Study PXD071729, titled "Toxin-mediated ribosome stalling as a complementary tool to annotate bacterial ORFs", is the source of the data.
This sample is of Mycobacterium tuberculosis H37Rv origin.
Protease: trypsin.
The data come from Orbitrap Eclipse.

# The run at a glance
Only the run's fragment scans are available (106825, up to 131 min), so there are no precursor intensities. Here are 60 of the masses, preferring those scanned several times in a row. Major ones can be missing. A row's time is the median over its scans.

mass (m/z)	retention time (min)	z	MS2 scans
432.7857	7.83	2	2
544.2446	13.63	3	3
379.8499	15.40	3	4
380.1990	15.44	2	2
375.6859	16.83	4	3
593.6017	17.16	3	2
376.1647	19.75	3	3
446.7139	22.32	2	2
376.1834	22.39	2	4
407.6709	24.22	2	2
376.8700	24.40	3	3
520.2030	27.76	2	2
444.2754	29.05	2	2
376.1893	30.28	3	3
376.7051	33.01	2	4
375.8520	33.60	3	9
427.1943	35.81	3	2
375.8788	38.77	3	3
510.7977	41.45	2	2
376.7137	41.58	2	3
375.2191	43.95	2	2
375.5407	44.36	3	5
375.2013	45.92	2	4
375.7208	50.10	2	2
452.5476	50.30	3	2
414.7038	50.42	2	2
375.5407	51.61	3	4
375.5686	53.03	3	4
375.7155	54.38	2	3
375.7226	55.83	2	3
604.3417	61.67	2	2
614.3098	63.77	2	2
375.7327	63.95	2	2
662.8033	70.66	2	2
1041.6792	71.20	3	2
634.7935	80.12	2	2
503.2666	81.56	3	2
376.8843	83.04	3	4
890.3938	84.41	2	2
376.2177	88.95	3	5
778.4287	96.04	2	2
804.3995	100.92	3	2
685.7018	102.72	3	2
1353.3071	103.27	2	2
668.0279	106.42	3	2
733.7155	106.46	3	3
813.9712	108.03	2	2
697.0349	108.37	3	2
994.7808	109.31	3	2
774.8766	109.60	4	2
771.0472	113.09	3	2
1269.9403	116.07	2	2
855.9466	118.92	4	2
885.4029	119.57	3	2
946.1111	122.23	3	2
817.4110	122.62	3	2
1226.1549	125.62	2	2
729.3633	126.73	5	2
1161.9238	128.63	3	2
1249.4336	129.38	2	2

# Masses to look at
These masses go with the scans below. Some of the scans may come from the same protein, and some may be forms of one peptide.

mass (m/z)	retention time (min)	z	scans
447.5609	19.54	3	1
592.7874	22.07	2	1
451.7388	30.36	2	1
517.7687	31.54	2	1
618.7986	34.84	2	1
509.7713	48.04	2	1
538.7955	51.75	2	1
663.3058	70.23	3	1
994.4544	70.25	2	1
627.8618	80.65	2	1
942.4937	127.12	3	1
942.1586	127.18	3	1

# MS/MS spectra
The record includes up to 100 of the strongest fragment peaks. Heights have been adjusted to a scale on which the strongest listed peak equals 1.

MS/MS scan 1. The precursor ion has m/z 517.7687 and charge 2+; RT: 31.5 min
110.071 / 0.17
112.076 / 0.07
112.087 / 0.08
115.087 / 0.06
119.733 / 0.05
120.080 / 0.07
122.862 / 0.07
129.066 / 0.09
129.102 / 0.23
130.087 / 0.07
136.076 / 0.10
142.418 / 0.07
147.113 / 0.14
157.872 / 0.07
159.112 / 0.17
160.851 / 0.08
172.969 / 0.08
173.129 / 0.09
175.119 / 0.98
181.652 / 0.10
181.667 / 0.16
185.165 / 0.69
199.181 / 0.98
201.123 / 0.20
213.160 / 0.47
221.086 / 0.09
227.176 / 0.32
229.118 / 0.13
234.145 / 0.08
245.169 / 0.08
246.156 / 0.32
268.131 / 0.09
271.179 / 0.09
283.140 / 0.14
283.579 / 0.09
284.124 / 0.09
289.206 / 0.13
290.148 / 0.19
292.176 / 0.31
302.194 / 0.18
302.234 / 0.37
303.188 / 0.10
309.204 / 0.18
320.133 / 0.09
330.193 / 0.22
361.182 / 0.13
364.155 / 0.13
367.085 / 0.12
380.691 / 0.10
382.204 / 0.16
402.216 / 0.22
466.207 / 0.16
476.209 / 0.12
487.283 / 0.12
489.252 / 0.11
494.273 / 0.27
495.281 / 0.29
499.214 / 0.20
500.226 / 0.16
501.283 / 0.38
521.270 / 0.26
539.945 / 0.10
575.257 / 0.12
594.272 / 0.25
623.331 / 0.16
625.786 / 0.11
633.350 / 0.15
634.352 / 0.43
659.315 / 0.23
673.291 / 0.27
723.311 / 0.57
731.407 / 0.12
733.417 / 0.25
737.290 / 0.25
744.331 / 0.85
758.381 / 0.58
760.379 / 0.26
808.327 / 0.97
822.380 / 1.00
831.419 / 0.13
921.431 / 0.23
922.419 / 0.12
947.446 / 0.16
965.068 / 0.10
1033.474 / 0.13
Fragment assignments:
m/z 175.119: y1
m/z 466.207: y4
m/z 594.272: y5
m/z 723.311: y6
m/z 822.380: y7
m/z 213.160: b2
m/z 659.315: y6-CH4SO
m/z 758.381: y7-CH4SO
m/z 185.165: a2
m/z 112.087: immonium R-NH3
Best match: LVVEQM[Oxidation]SGR
ID confidence: 99%
Source protein: Bifunctional protein Rv2228c (Rv2228c, P9WLH5)
Likely co-fragmented peptide: LLANM[Oxidation]DDAR (2+, m/z 517.75): b2 227.176, y2 246.156, y3 361.182, y4 476.209, y6 737.290, y7 808.327

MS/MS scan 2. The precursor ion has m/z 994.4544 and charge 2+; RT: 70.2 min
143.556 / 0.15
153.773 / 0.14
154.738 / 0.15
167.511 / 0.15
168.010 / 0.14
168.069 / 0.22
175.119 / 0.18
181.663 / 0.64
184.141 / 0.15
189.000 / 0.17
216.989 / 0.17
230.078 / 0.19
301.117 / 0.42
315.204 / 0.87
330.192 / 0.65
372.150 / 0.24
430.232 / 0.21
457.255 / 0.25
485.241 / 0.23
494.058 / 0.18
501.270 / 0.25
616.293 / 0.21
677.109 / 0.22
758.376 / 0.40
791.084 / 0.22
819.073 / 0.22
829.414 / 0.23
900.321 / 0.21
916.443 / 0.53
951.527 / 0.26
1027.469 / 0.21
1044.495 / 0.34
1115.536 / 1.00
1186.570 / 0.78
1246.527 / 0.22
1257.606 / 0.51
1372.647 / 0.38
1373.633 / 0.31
Fragment assignments:
m/z 315.204: y3
m/z 430.232: y4
m/z 501.270: y5
m/z 616.293: y6
m/z 758.376: y8
m/z 829.414: y9
m/z 916.443: y10
m/z 1044.495: y11
m/z 1115.536: y12
m/z 1186.570: y13
m/z 1257.606: y14
m/z 1372.647: y15
m/z 485.241: b5
m/z 1027.469: y11-NH3
m/z 230.078: int. ND
m/z 301.117: int. AND
Best match: LANDAMDAAAQSAAADADPAK
ID confidence: 99%
Source protein: Bifunctional protein Rv2228c (Rv2228c, P9WLH5)

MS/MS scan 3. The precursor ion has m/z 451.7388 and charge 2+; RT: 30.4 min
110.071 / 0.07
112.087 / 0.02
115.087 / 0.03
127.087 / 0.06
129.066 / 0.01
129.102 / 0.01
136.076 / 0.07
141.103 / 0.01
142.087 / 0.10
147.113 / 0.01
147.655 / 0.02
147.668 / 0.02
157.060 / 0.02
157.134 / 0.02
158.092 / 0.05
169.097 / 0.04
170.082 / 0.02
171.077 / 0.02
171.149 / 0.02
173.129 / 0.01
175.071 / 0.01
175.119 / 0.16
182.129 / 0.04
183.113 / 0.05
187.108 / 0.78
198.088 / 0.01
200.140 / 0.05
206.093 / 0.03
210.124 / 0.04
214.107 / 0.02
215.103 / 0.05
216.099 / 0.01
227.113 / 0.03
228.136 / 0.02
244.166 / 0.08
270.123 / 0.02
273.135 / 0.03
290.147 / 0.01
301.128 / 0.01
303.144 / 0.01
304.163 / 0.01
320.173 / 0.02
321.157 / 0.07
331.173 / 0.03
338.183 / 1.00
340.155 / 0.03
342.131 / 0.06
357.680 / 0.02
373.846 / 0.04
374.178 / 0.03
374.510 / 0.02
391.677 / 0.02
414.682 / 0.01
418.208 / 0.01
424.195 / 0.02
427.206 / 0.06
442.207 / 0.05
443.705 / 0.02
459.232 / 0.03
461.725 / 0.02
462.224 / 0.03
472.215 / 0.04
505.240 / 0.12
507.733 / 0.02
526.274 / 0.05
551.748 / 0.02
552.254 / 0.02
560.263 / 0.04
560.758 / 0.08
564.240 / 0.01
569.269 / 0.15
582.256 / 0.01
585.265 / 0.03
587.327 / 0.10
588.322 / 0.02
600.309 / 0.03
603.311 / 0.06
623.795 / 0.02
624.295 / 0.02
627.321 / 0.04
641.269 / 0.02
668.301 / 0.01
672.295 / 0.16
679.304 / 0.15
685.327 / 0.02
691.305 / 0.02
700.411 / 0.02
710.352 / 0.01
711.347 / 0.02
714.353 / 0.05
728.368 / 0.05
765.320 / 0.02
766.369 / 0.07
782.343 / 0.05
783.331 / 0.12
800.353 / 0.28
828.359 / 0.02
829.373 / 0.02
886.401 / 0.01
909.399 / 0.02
Fragment assignments:
m/z 175.119: y1
m/z 587.327: y6
m/z 700.411: y7
m/z 158.092: y1-NH3
m/z 710.352: b8-H2O
m/z 175.071: a2
m/z 112.087: immonium R-NH3
Best match: SDIGGAVQR
ID confidence: 40%
Also possible: AVGSDLGQR (confidence 40%)
Different peptides fit this precursor.
Source protein: ESX-2 secretion-associated protein EspG2 (espG2, P9WJC9), if the peptide is right
Likely co-fragmented peptide: QVIAGGDSTVHDR (3+, m/z 452.23): b2 228.136, y2 290.147, y3 427.206, y4 526.274, y5 627.321, y6 714.353, y8 886.401

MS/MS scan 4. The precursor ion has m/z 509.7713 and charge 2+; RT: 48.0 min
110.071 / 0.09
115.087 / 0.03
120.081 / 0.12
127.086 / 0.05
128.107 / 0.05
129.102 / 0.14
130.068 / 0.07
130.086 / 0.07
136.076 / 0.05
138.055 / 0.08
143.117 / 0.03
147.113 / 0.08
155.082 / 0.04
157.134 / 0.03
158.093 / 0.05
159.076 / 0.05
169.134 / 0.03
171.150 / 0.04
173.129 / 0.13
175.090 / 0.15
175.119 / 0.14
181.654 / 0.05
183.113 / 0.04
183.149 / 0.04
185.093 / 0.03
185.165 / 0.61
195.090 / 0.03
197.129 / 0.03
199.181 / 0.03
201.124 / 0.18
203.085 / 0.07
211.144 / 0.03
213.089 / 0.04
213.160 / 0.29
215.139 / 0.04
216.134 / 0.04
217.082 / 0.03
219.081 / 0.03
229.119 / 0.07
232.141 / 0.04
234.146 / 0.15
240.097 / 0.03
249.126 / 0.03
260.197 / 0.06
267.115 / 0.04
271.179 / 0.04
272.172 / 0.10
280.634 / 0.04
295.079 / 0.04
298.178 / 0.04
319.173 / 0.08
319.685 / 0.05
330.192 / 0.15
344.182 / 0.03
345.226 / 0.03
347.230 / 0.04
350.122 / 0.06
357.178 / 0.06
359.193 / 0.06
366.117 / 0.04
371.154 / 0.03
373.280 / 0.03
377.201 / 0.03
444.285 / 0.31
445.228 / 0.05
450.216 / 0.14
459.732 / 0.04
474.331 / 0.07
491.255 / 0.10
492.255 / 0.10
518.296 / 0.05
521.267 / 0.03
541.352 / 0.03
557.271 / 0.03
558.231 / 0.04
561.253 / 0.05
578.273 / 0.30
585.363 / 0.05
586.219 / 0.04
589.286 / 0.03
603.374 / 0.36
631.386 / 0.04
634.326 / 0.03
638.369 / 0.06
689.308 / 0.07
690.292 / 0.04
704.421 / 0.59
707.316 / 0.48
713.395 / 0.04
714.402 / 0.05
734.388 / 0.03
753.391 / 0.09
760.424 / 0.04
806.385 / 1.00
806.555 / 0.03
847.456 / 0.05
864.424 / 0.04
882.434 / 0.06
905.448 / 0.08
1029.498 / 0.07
Against scan 1, this peptide measures about 15.99 Da lighter. The peaks in common include that scan's b2 and y1. Shifted by that mass: scan 1's y4 to 450.216, y5 to 578.273, y6 to 707.316, y7 to 806.385.
Fragment assignments:
m/z 175.119: y1
m/z 232.141: y2
m/z 319.173: y3
m/z 450.216: y4
m/z 578.273: y5
m/z 707.316: y6
m/z 806.385: y7
m/z 905.448: y8
m/z 213.160: b2
m/z 158.093: y1-NH3
m/z 280.634: y5-H2O++
m/z 689.308: y6-H2O
m/z 690.292: y6-NH3
m/z 185.165: a2
m/z 357.178: int. VEQ
Best match: LVVEQMSGR
ID confidence: 99%
Source protein: Bifunctional protein Rv2228c (Rv2228c, P9WLH5)
Likely co-fragmented peptide: MAM[Oxidation]M[Oxidation]FEDGHPLSK (3+, m/z 509.22): y1 147.113, b2 203.085, y2 234.146, y3 347.230, b3 350.122, y4 444.285, y7 753.391, y8 882.434, y9 1029.498

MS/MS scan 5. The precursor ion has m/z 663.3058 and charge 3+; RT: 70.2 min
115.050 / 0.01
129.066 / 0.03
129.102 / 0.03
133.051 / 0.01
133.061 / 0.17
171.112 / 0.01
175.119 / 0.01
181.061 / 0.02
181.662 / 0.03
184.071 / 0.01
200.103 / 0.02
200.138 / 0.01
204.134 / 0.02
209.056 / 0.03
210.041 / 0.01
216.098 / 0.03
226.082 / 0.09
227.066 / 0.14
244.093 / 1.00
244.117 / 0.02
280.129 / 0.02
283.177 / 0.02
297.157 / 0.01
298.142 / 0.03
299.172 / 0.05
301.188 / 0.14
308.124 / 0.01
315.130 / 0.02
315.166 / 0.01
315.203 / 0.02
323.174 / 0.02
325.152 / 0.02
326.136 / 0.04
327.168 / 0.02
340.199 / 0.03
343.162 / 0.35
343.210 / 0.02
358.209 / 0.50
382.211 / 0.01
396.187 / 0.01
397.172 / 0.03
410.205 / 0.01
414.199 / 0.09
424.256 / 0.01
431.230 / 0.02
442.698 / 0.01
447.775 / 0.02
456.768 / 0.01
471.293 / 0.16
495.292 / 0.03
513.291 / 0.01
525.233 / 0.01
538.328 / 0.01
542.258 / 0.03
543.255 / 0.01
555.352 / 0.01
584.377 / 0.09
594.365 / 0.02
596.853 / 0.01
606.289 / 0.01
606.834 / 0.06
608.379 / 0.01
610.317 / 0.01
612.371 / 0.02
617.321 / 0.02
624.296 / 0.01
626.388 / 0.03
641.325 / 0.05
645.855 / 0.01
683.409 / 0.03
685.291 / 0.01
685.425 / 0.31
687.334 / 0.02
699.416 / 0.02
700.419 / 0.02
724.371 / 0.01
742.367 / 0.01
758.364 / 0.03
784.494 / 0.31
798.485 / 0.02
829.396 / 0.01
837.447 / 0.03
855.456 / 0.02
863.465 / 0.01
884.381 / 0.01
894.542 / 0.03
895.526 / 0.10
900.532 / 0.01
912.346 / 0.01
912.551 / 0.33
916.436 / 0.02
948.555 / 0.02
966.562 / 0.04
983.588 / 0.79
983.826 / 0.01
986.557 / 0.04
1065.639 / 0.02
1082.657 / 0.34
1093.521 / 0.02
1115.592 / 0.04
Same neutral mass as scan 2, at another charge and at about the same time. The peaks in common include that scan's y3, y8, y9 and y10.
Fragment assignments:
m/z 315.203: y3
m/z 687.334: y7
m/z 758.364: y8
m/z 829.396: y9
m/z 916.436: y10
m/z 299.172: b3
m/z 414.199: b4
m/z 129.102: y1-H2O
m/z 200.138: y2-H2O
m/z 396.187: b4-H2O
m/z 397.172: b4-NH3
Best match: LANDAMDAAAQSAAADADPAK
ID confidence: 90%
Source protein: Bifunctional protein Rv2228c (Rv2228c, P9WLH5)
Likely co-fragmented peptide: DQVAQVTLIGPGK (2+, m/z 663.38): y2 204.134, b2 244.093, y3 301.188, b3 343.162, y4 358.209, y5 471.293, b5 542.258, y6 584.377, b6 641.325, y7 685.425, y8 784.494, b8 855.456, y9 912.551, y10 983.588, y11 1082.657

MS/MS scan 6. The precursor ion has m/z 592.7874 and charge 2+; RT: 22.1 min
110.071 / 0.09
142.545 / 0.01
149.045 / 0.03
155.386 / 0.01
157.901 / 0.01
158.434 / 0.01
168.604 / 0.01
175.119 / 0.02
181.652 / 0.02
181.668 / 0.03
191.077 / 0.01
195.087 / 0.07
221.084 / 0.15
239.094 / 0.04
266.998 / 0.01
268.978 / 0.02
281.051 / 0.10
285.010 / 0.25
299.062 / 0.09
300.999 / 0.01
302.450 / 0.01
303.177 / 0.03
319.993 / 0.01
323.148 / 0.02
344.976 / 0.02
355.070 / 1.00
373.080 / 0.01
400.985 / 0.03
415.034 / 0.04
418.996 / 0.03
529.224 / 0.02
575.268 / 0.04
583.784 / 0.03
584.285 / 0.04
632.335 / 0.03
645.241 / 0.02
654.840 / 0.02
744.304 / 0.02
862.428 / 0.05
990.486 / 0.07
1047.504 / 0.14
Fragment assignments:
m/z 175.119: y1
m/z 303.177: y2
m/z 632.335: y5
m/z 862.428: y7
m/z 990.486: y8
m/z 1047.504: y9
m/z 195.087: b2
m/z 323.148: b3
m/z 583.784: p-H2O++
m/z 110.071: immonium H
m/z 584.285: p-H2O++ M+1
Best match: HGQTELSEQR
ID confidence: 99%
Source protein: Bifunctional protein Rv2228c (Rv2228c, P9WLH5)

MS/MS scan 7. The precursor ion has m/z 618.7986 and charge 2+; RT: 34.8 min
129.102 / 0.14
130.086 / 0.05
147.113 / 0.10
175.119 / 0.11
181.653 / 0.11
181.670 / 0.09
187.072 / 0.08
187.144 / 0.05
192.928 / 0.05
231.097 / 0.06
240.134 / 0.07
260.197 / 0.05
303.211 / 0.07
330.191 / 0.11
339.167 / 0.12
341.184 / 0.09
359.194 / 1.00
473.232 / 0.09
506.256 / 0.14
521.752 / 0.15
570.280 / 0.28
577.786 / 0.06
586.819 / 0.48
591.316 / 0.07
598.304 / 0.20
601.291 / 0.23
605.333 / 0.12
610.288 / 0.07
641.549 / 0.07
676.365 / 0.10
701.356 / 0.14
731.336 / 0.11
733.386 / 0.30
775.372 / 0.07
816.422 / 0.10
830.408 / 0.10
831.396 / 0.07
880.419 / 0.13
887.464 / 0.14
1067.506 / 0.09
Fragment assignments:
m/z 175.119: y1
m/z 506.256: y4
m/z 605.333: y5
m/z 676.365: y6
m/z 733.386: y7
m/z 880.419: y8
m/z 187.072: b2
m/z 731.336: b8
m/z 816.422: y8-CH4SO
m/z 887.464: y9-CH4SO
m/z 339.167: b4-H2O
m/z 610.288: p-NH3++
Best match: EGVAM[Oxidation]GAVTTER
ID confidence: 99%
Source protein: HTH-type transcriptional regulator LysG (lysG, P9WMF5)

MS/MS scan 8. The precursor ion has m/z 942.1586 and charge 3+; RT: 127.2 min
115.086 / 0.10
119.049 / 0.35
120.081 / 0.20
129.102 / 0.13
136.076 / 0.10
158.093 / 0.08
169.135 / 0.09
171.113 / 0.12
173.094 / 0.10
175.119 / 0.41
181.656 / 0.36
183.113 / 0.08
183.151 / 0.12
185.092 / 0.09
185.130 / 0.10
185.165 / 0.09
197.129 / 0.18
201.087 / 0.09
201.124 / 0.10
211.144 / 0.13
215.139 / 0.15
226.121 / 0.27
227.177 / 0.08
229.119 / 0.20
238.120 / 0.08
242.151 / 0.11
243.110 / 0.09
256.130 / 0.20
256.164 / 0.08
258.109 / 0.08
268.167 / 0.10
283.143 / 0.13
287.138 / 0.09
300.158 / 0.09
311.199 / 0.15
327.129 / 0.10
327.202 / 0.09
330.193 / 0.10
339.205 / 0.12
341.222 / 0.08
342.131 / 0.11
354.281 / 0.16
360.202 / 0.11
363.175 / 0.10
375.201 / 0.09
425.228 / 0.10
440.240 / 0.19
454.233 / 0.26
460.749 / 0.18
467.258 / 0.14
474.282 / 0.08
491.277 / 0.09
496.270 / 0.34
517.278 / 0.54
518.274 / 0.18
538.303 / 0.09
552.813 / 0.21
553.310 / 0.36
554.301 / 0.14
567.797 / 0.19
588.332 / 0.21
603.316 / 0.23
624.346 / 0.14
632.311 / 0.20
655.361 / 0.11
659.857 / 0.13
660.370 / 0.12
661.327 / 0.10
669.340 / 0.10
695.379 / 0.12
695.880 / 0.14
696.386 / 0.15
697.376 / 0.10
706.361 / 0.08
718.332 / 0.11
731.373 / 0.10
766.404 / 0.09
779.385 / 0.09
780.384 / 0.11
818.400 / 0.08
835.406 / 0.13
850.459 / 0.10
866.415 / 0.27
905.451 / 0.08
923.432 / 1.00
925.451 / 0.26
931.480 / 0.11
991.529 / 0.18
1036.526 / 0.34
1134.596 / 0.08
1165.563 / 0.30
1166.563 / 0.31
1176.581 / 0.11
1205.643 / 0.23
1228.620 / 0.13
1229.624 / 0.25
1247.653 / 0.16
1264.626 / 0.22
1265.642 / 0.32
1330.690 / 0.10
Fragment assignments:
m/z 175.119: y1
m/z 375.201: y3
m/z 517.278: y5
m/z 632.311: y6
m/z 779.385: y7
m/z 866.415: y8
m/z 923.432: y9
m/z 1036.526: y10
m/z 1165.563: y11
m/z 1264.626: y12
m/z 553.310: b5
m/z 1134.596: b11
m/z 1205.643: b12
m/z 158.093: y1-NH3
m/z 287.138: y2-NH3
m/z 1247.653: y25-H2O++
m/z 242.151: int. AAV
m/z 283.143: int. GPQ
m/z 300.158: int. ELG
m/z 339.205: int. PQL
m/z 341.222: int. AAVV
m/z 454.233: int. DPQL
m/z 120.081: immonium F
m/z 780.384: y7 M+1
m/z 1166.563: y11 M+1
Best match: VDPQLDGPQLAALAAVVELGSFDAAAER at M+1
ID confidence: 90%
Source protein: HTH-type transcriptional regulator LysG (lysG, P9WMF5)

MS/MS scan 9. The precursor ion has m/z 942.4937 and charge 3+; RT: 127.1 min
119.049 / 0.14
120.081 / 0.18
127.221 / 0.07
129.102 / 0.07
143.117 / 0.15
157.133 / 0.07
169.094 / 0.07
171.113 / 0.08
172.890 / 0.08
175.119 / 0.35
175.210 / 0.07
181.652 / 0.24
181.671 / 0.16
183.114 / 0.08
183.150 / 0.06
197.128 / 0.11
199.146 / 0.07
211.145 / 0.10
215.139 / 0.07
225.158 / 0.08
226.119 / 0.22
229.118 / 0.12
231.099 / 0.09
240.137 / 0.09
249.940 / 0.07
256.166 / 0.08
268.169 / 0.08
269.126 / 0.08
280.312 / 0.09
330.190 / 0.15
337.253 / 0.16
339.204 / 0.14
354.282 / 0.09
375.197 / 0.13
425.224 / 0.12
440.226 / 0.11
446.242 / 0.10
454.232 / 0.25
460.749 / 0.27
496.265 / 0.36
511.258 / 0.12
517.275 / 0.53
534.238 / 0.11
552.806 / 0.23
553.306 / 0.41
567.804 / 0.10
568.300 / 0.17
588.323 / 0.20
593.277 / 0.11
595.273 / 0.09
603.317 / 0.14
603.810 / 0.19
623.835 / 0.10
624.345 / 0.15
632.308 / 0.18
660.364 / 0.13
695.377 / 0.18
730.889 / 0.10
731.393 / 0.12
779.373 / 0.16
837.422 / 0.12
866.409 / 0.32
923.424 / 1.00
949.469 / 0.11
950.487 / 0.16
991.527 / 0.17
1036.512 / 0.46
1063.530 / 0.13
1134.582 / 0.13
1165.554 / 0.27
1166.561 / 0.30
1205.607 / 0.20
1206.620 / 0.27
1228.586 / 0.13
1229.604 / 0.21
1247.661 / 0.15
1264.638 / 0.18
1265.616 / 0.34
Fragment assignments:
m/z 175.119: y1
m/z 375.197: y3
m/z 446.242: y4
m/z 517.275: y5
m/z 632.308: y6
m/z 779.373: y7
m/z 866.409: y8
m/z 923.424: y9
m/z 1036.512: y10
m/z 1165.554: y11
m/z 1264.638: y12
m/z 553.306: b5
m/z 1063.530: b10
m/z 1134.582: b11
m/z 1205.607: b12
m/z 1247.661: y25-H2O++
m/z 256.166: int. LAA
m/z 339.204: int. PQL
m/z 454.232: int. DPQL
m/z 120.081: immonium F
m/z 1166.561: y11 M+1
m/z 1206.620: b12 M+1
Best match: VDPQLDGPQLAALAAVVELGSFDAAAER at M+2
ID confidence: 99%
Source protein: HTH-type transcriptional regulator LysG (lysG, P9WMF5)

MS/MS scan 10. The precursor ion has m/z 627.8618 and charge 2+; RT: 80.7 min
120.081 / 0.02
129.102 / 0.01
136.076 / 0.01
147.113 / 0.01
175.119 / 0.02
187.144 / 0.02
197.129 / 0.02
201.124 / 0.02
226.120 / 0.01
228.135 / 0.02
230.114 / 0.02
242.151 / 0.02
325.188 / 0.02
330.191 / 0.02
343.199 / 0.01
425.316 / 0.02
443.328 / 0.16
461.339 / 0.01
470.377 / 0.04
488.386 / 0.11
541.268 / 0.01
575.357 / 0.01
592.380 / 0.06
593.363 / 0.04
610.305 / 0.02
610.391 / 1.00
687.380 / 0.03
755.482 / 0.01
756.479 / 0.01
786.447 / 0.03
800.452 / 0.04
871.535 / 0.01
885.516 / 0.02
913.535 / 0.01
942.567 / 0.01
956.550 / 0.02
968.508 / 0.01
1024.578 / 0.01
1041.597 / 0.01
Fragment assignments:
m/z 175.119: y1
m/z 687.380: y6
m/z 786.447: y7
m/z 885.516: y8
m/z 956.550: y9
m/z 228.135: b3
Best match: GGIAAVVSSPLQR
ID confidence: 90%
Source protein: Bifunctional protein Rv2228c (Rv2228c, P9WLH5)

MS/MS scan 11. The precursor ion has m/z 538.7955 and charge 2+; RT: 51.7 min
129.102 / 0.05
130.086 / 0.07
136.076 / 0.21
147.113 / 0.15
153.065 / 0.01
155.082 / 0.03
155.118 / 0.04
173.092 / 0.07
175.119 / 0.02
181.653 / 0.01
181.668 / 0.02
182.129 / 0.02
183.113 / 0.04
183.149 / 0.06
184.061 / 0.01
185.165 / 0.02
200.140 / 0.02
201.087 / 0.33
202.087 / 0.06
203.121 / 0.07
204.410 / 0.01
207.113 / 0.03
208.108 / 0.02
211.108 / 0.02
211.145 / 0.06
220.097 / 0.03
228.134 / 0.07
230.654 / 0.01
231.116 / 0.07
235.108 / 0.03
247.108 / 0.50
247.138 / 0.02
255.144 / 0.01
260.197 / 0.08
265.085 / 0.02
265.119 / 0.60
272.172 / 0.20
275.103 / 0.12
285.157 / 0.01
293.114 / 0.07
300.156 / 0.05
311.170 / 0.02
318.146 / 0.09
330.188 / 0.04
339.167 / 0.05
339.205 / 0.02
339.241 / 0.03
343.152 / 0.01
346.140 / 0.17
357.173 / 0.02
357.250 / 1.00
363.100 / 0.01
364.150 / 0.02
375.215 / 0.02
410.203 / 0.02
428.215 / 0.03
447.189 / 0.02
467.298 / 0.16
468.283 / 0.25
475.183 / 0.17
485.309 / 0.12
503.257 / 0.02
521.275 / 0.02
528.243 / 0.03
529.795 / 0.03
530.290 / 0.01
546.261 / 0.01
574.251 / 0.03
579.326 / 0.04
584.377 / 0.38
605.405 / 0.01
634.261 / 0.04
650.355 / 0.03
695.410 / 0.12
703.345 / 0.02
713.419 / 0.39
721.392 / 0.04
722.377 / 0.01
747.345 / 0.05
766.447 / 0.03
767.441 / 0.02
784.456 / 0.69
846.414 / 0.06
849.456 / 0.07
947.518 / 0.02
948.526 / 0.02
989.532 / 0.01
Fragment assignments:
m/z 175.119: y1
m/z 579.326: y5
m/z 650.355: y6
m/z 721.392: y7
m/z 849.456: y9
m/z 948.526: y10
m/z 228.134: b2
m/z 285.157: b3
m/z 211.108: b2-NH3
m/z 339.167: b4-NH3
m/z 410.203: b5-NH3
m/z 200.140: a2
m/z 529.795: p-H2O++
m/z 136.076: immonium Y
Best match: QVGAAAGYLAR
ID confidence: 90%
Source protein: Bifunctional protein Rv2228c (Rv2228c, P9WLH5)
Likely co-fragmented peptide: EYAEVQPLK (2+, m/z 538.79): y1 147.113, y2 260.197, b2 293.114, y3 357.250, b3 364.150, y4 485.309, y5 584.377, y6 713.419, y7 784.456, y8 947.518

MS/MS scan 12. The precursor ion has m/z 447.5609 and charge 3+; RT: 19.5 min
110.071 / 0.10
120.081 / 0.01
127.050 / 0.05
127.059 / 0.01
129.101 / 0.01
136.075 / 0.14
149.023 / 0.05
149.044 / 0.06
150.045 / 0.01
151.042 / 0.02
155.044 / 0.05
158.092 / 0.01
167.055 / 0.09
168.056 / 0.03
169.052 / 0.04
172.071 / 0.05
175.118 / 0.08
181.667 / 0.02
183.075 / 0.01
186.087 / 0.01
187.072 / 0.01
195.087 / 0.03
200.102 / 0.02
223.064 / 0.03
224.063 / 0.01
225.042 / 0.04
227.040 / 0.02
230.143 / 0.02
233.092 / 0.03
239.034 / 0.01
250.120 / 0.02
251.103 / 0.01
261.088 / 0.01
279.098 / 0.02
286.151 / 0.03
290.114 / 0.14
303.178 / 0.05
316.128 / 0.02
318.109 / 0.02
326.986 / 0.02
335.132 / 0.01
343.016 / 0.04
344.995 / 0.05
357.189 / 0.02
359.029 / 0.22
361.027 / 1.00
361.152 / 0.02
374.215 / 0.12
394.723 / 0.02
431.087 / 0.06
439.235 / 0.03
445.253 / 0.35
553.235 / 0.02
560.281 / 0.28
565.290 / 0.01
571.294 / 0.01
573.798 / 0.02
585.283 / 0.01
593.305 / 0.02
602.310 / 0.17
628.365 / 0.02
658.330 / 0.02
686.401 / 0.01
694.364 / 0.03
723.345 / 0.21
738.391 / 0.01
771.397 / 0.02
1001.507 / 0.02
Fragment assignments:
m/z 175.118: y1
m/z 230.143: y3++
m/z 394.723: y6++
m/z 573.798: y9++
m/z 602.310: y10++
m/z 195.087: b2
m/z 553.235: b5
m/z 158.092: y1-NH3
m/z 571.294: y4-NH3
m/z 286.151: y4-NH3++
m/z 658.330: y5-NH3
m/z 1001.507: y8-NH3
m/z 565.290: y9-NH3++
m/z 593.305: y10-H2O++
m/z 110.071: immonium H
Best match: HGQTELSEQRR
ID confidence: 90%
Source protein: Bifunctional protein Rv2228c (Rv2228c, P9WLH5)

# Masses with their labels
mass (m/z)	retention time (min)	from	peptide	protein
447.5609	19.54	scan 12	HGQTELSEQRR	Rv2228c
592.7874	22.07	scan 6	HGQTELSEQR	Rv2228c
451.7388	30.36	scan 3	SDIGGAVQR (only a guess)	espG2, if the peptide is right
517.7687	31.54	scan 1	LVVEQM[Oxidation]SGR	Rv2228c
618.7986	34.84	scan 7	EGVAM[Oxidation]GAVTTER	lysG
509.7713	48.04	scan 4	LVVEQMSGR	Rv2228c
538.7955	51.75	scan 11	QVGAAAGYLAR	Rv2228c
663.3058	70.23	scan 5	LANDAMDAAAQSAAADADPAK	Rv2228c
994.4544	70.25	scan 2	LANDAMDAAAQSAAADADPAK	Rv2228c
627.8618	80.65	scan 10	GGIAAVVSSPLQR	Rv2228c
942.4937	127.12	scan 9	VDPQLDGPQLAALAAVVELGSFDAAAER at M+2	lysG
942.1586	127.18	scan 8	VDPQLDGPQLAALAAVVELGSFDAAAER at M+1	lysG

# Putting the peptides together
- Scans 1, 2, 4, 5, 6, 10, 11 and 12: 6 peptides of Bifunctional protein Rv2228c (Rv2228c, P9WLH5). These scans cover residues 76-84, 125-145, 172-182, 198-208 and 210-222 of its 364 residues.
- Scans 7, 8 and 9: 2 peptides of HTH-type transcriptional regulator LysG (lysG, P9WMF5). These scans cover residues 2-29 and 138-149 of its 303 residues.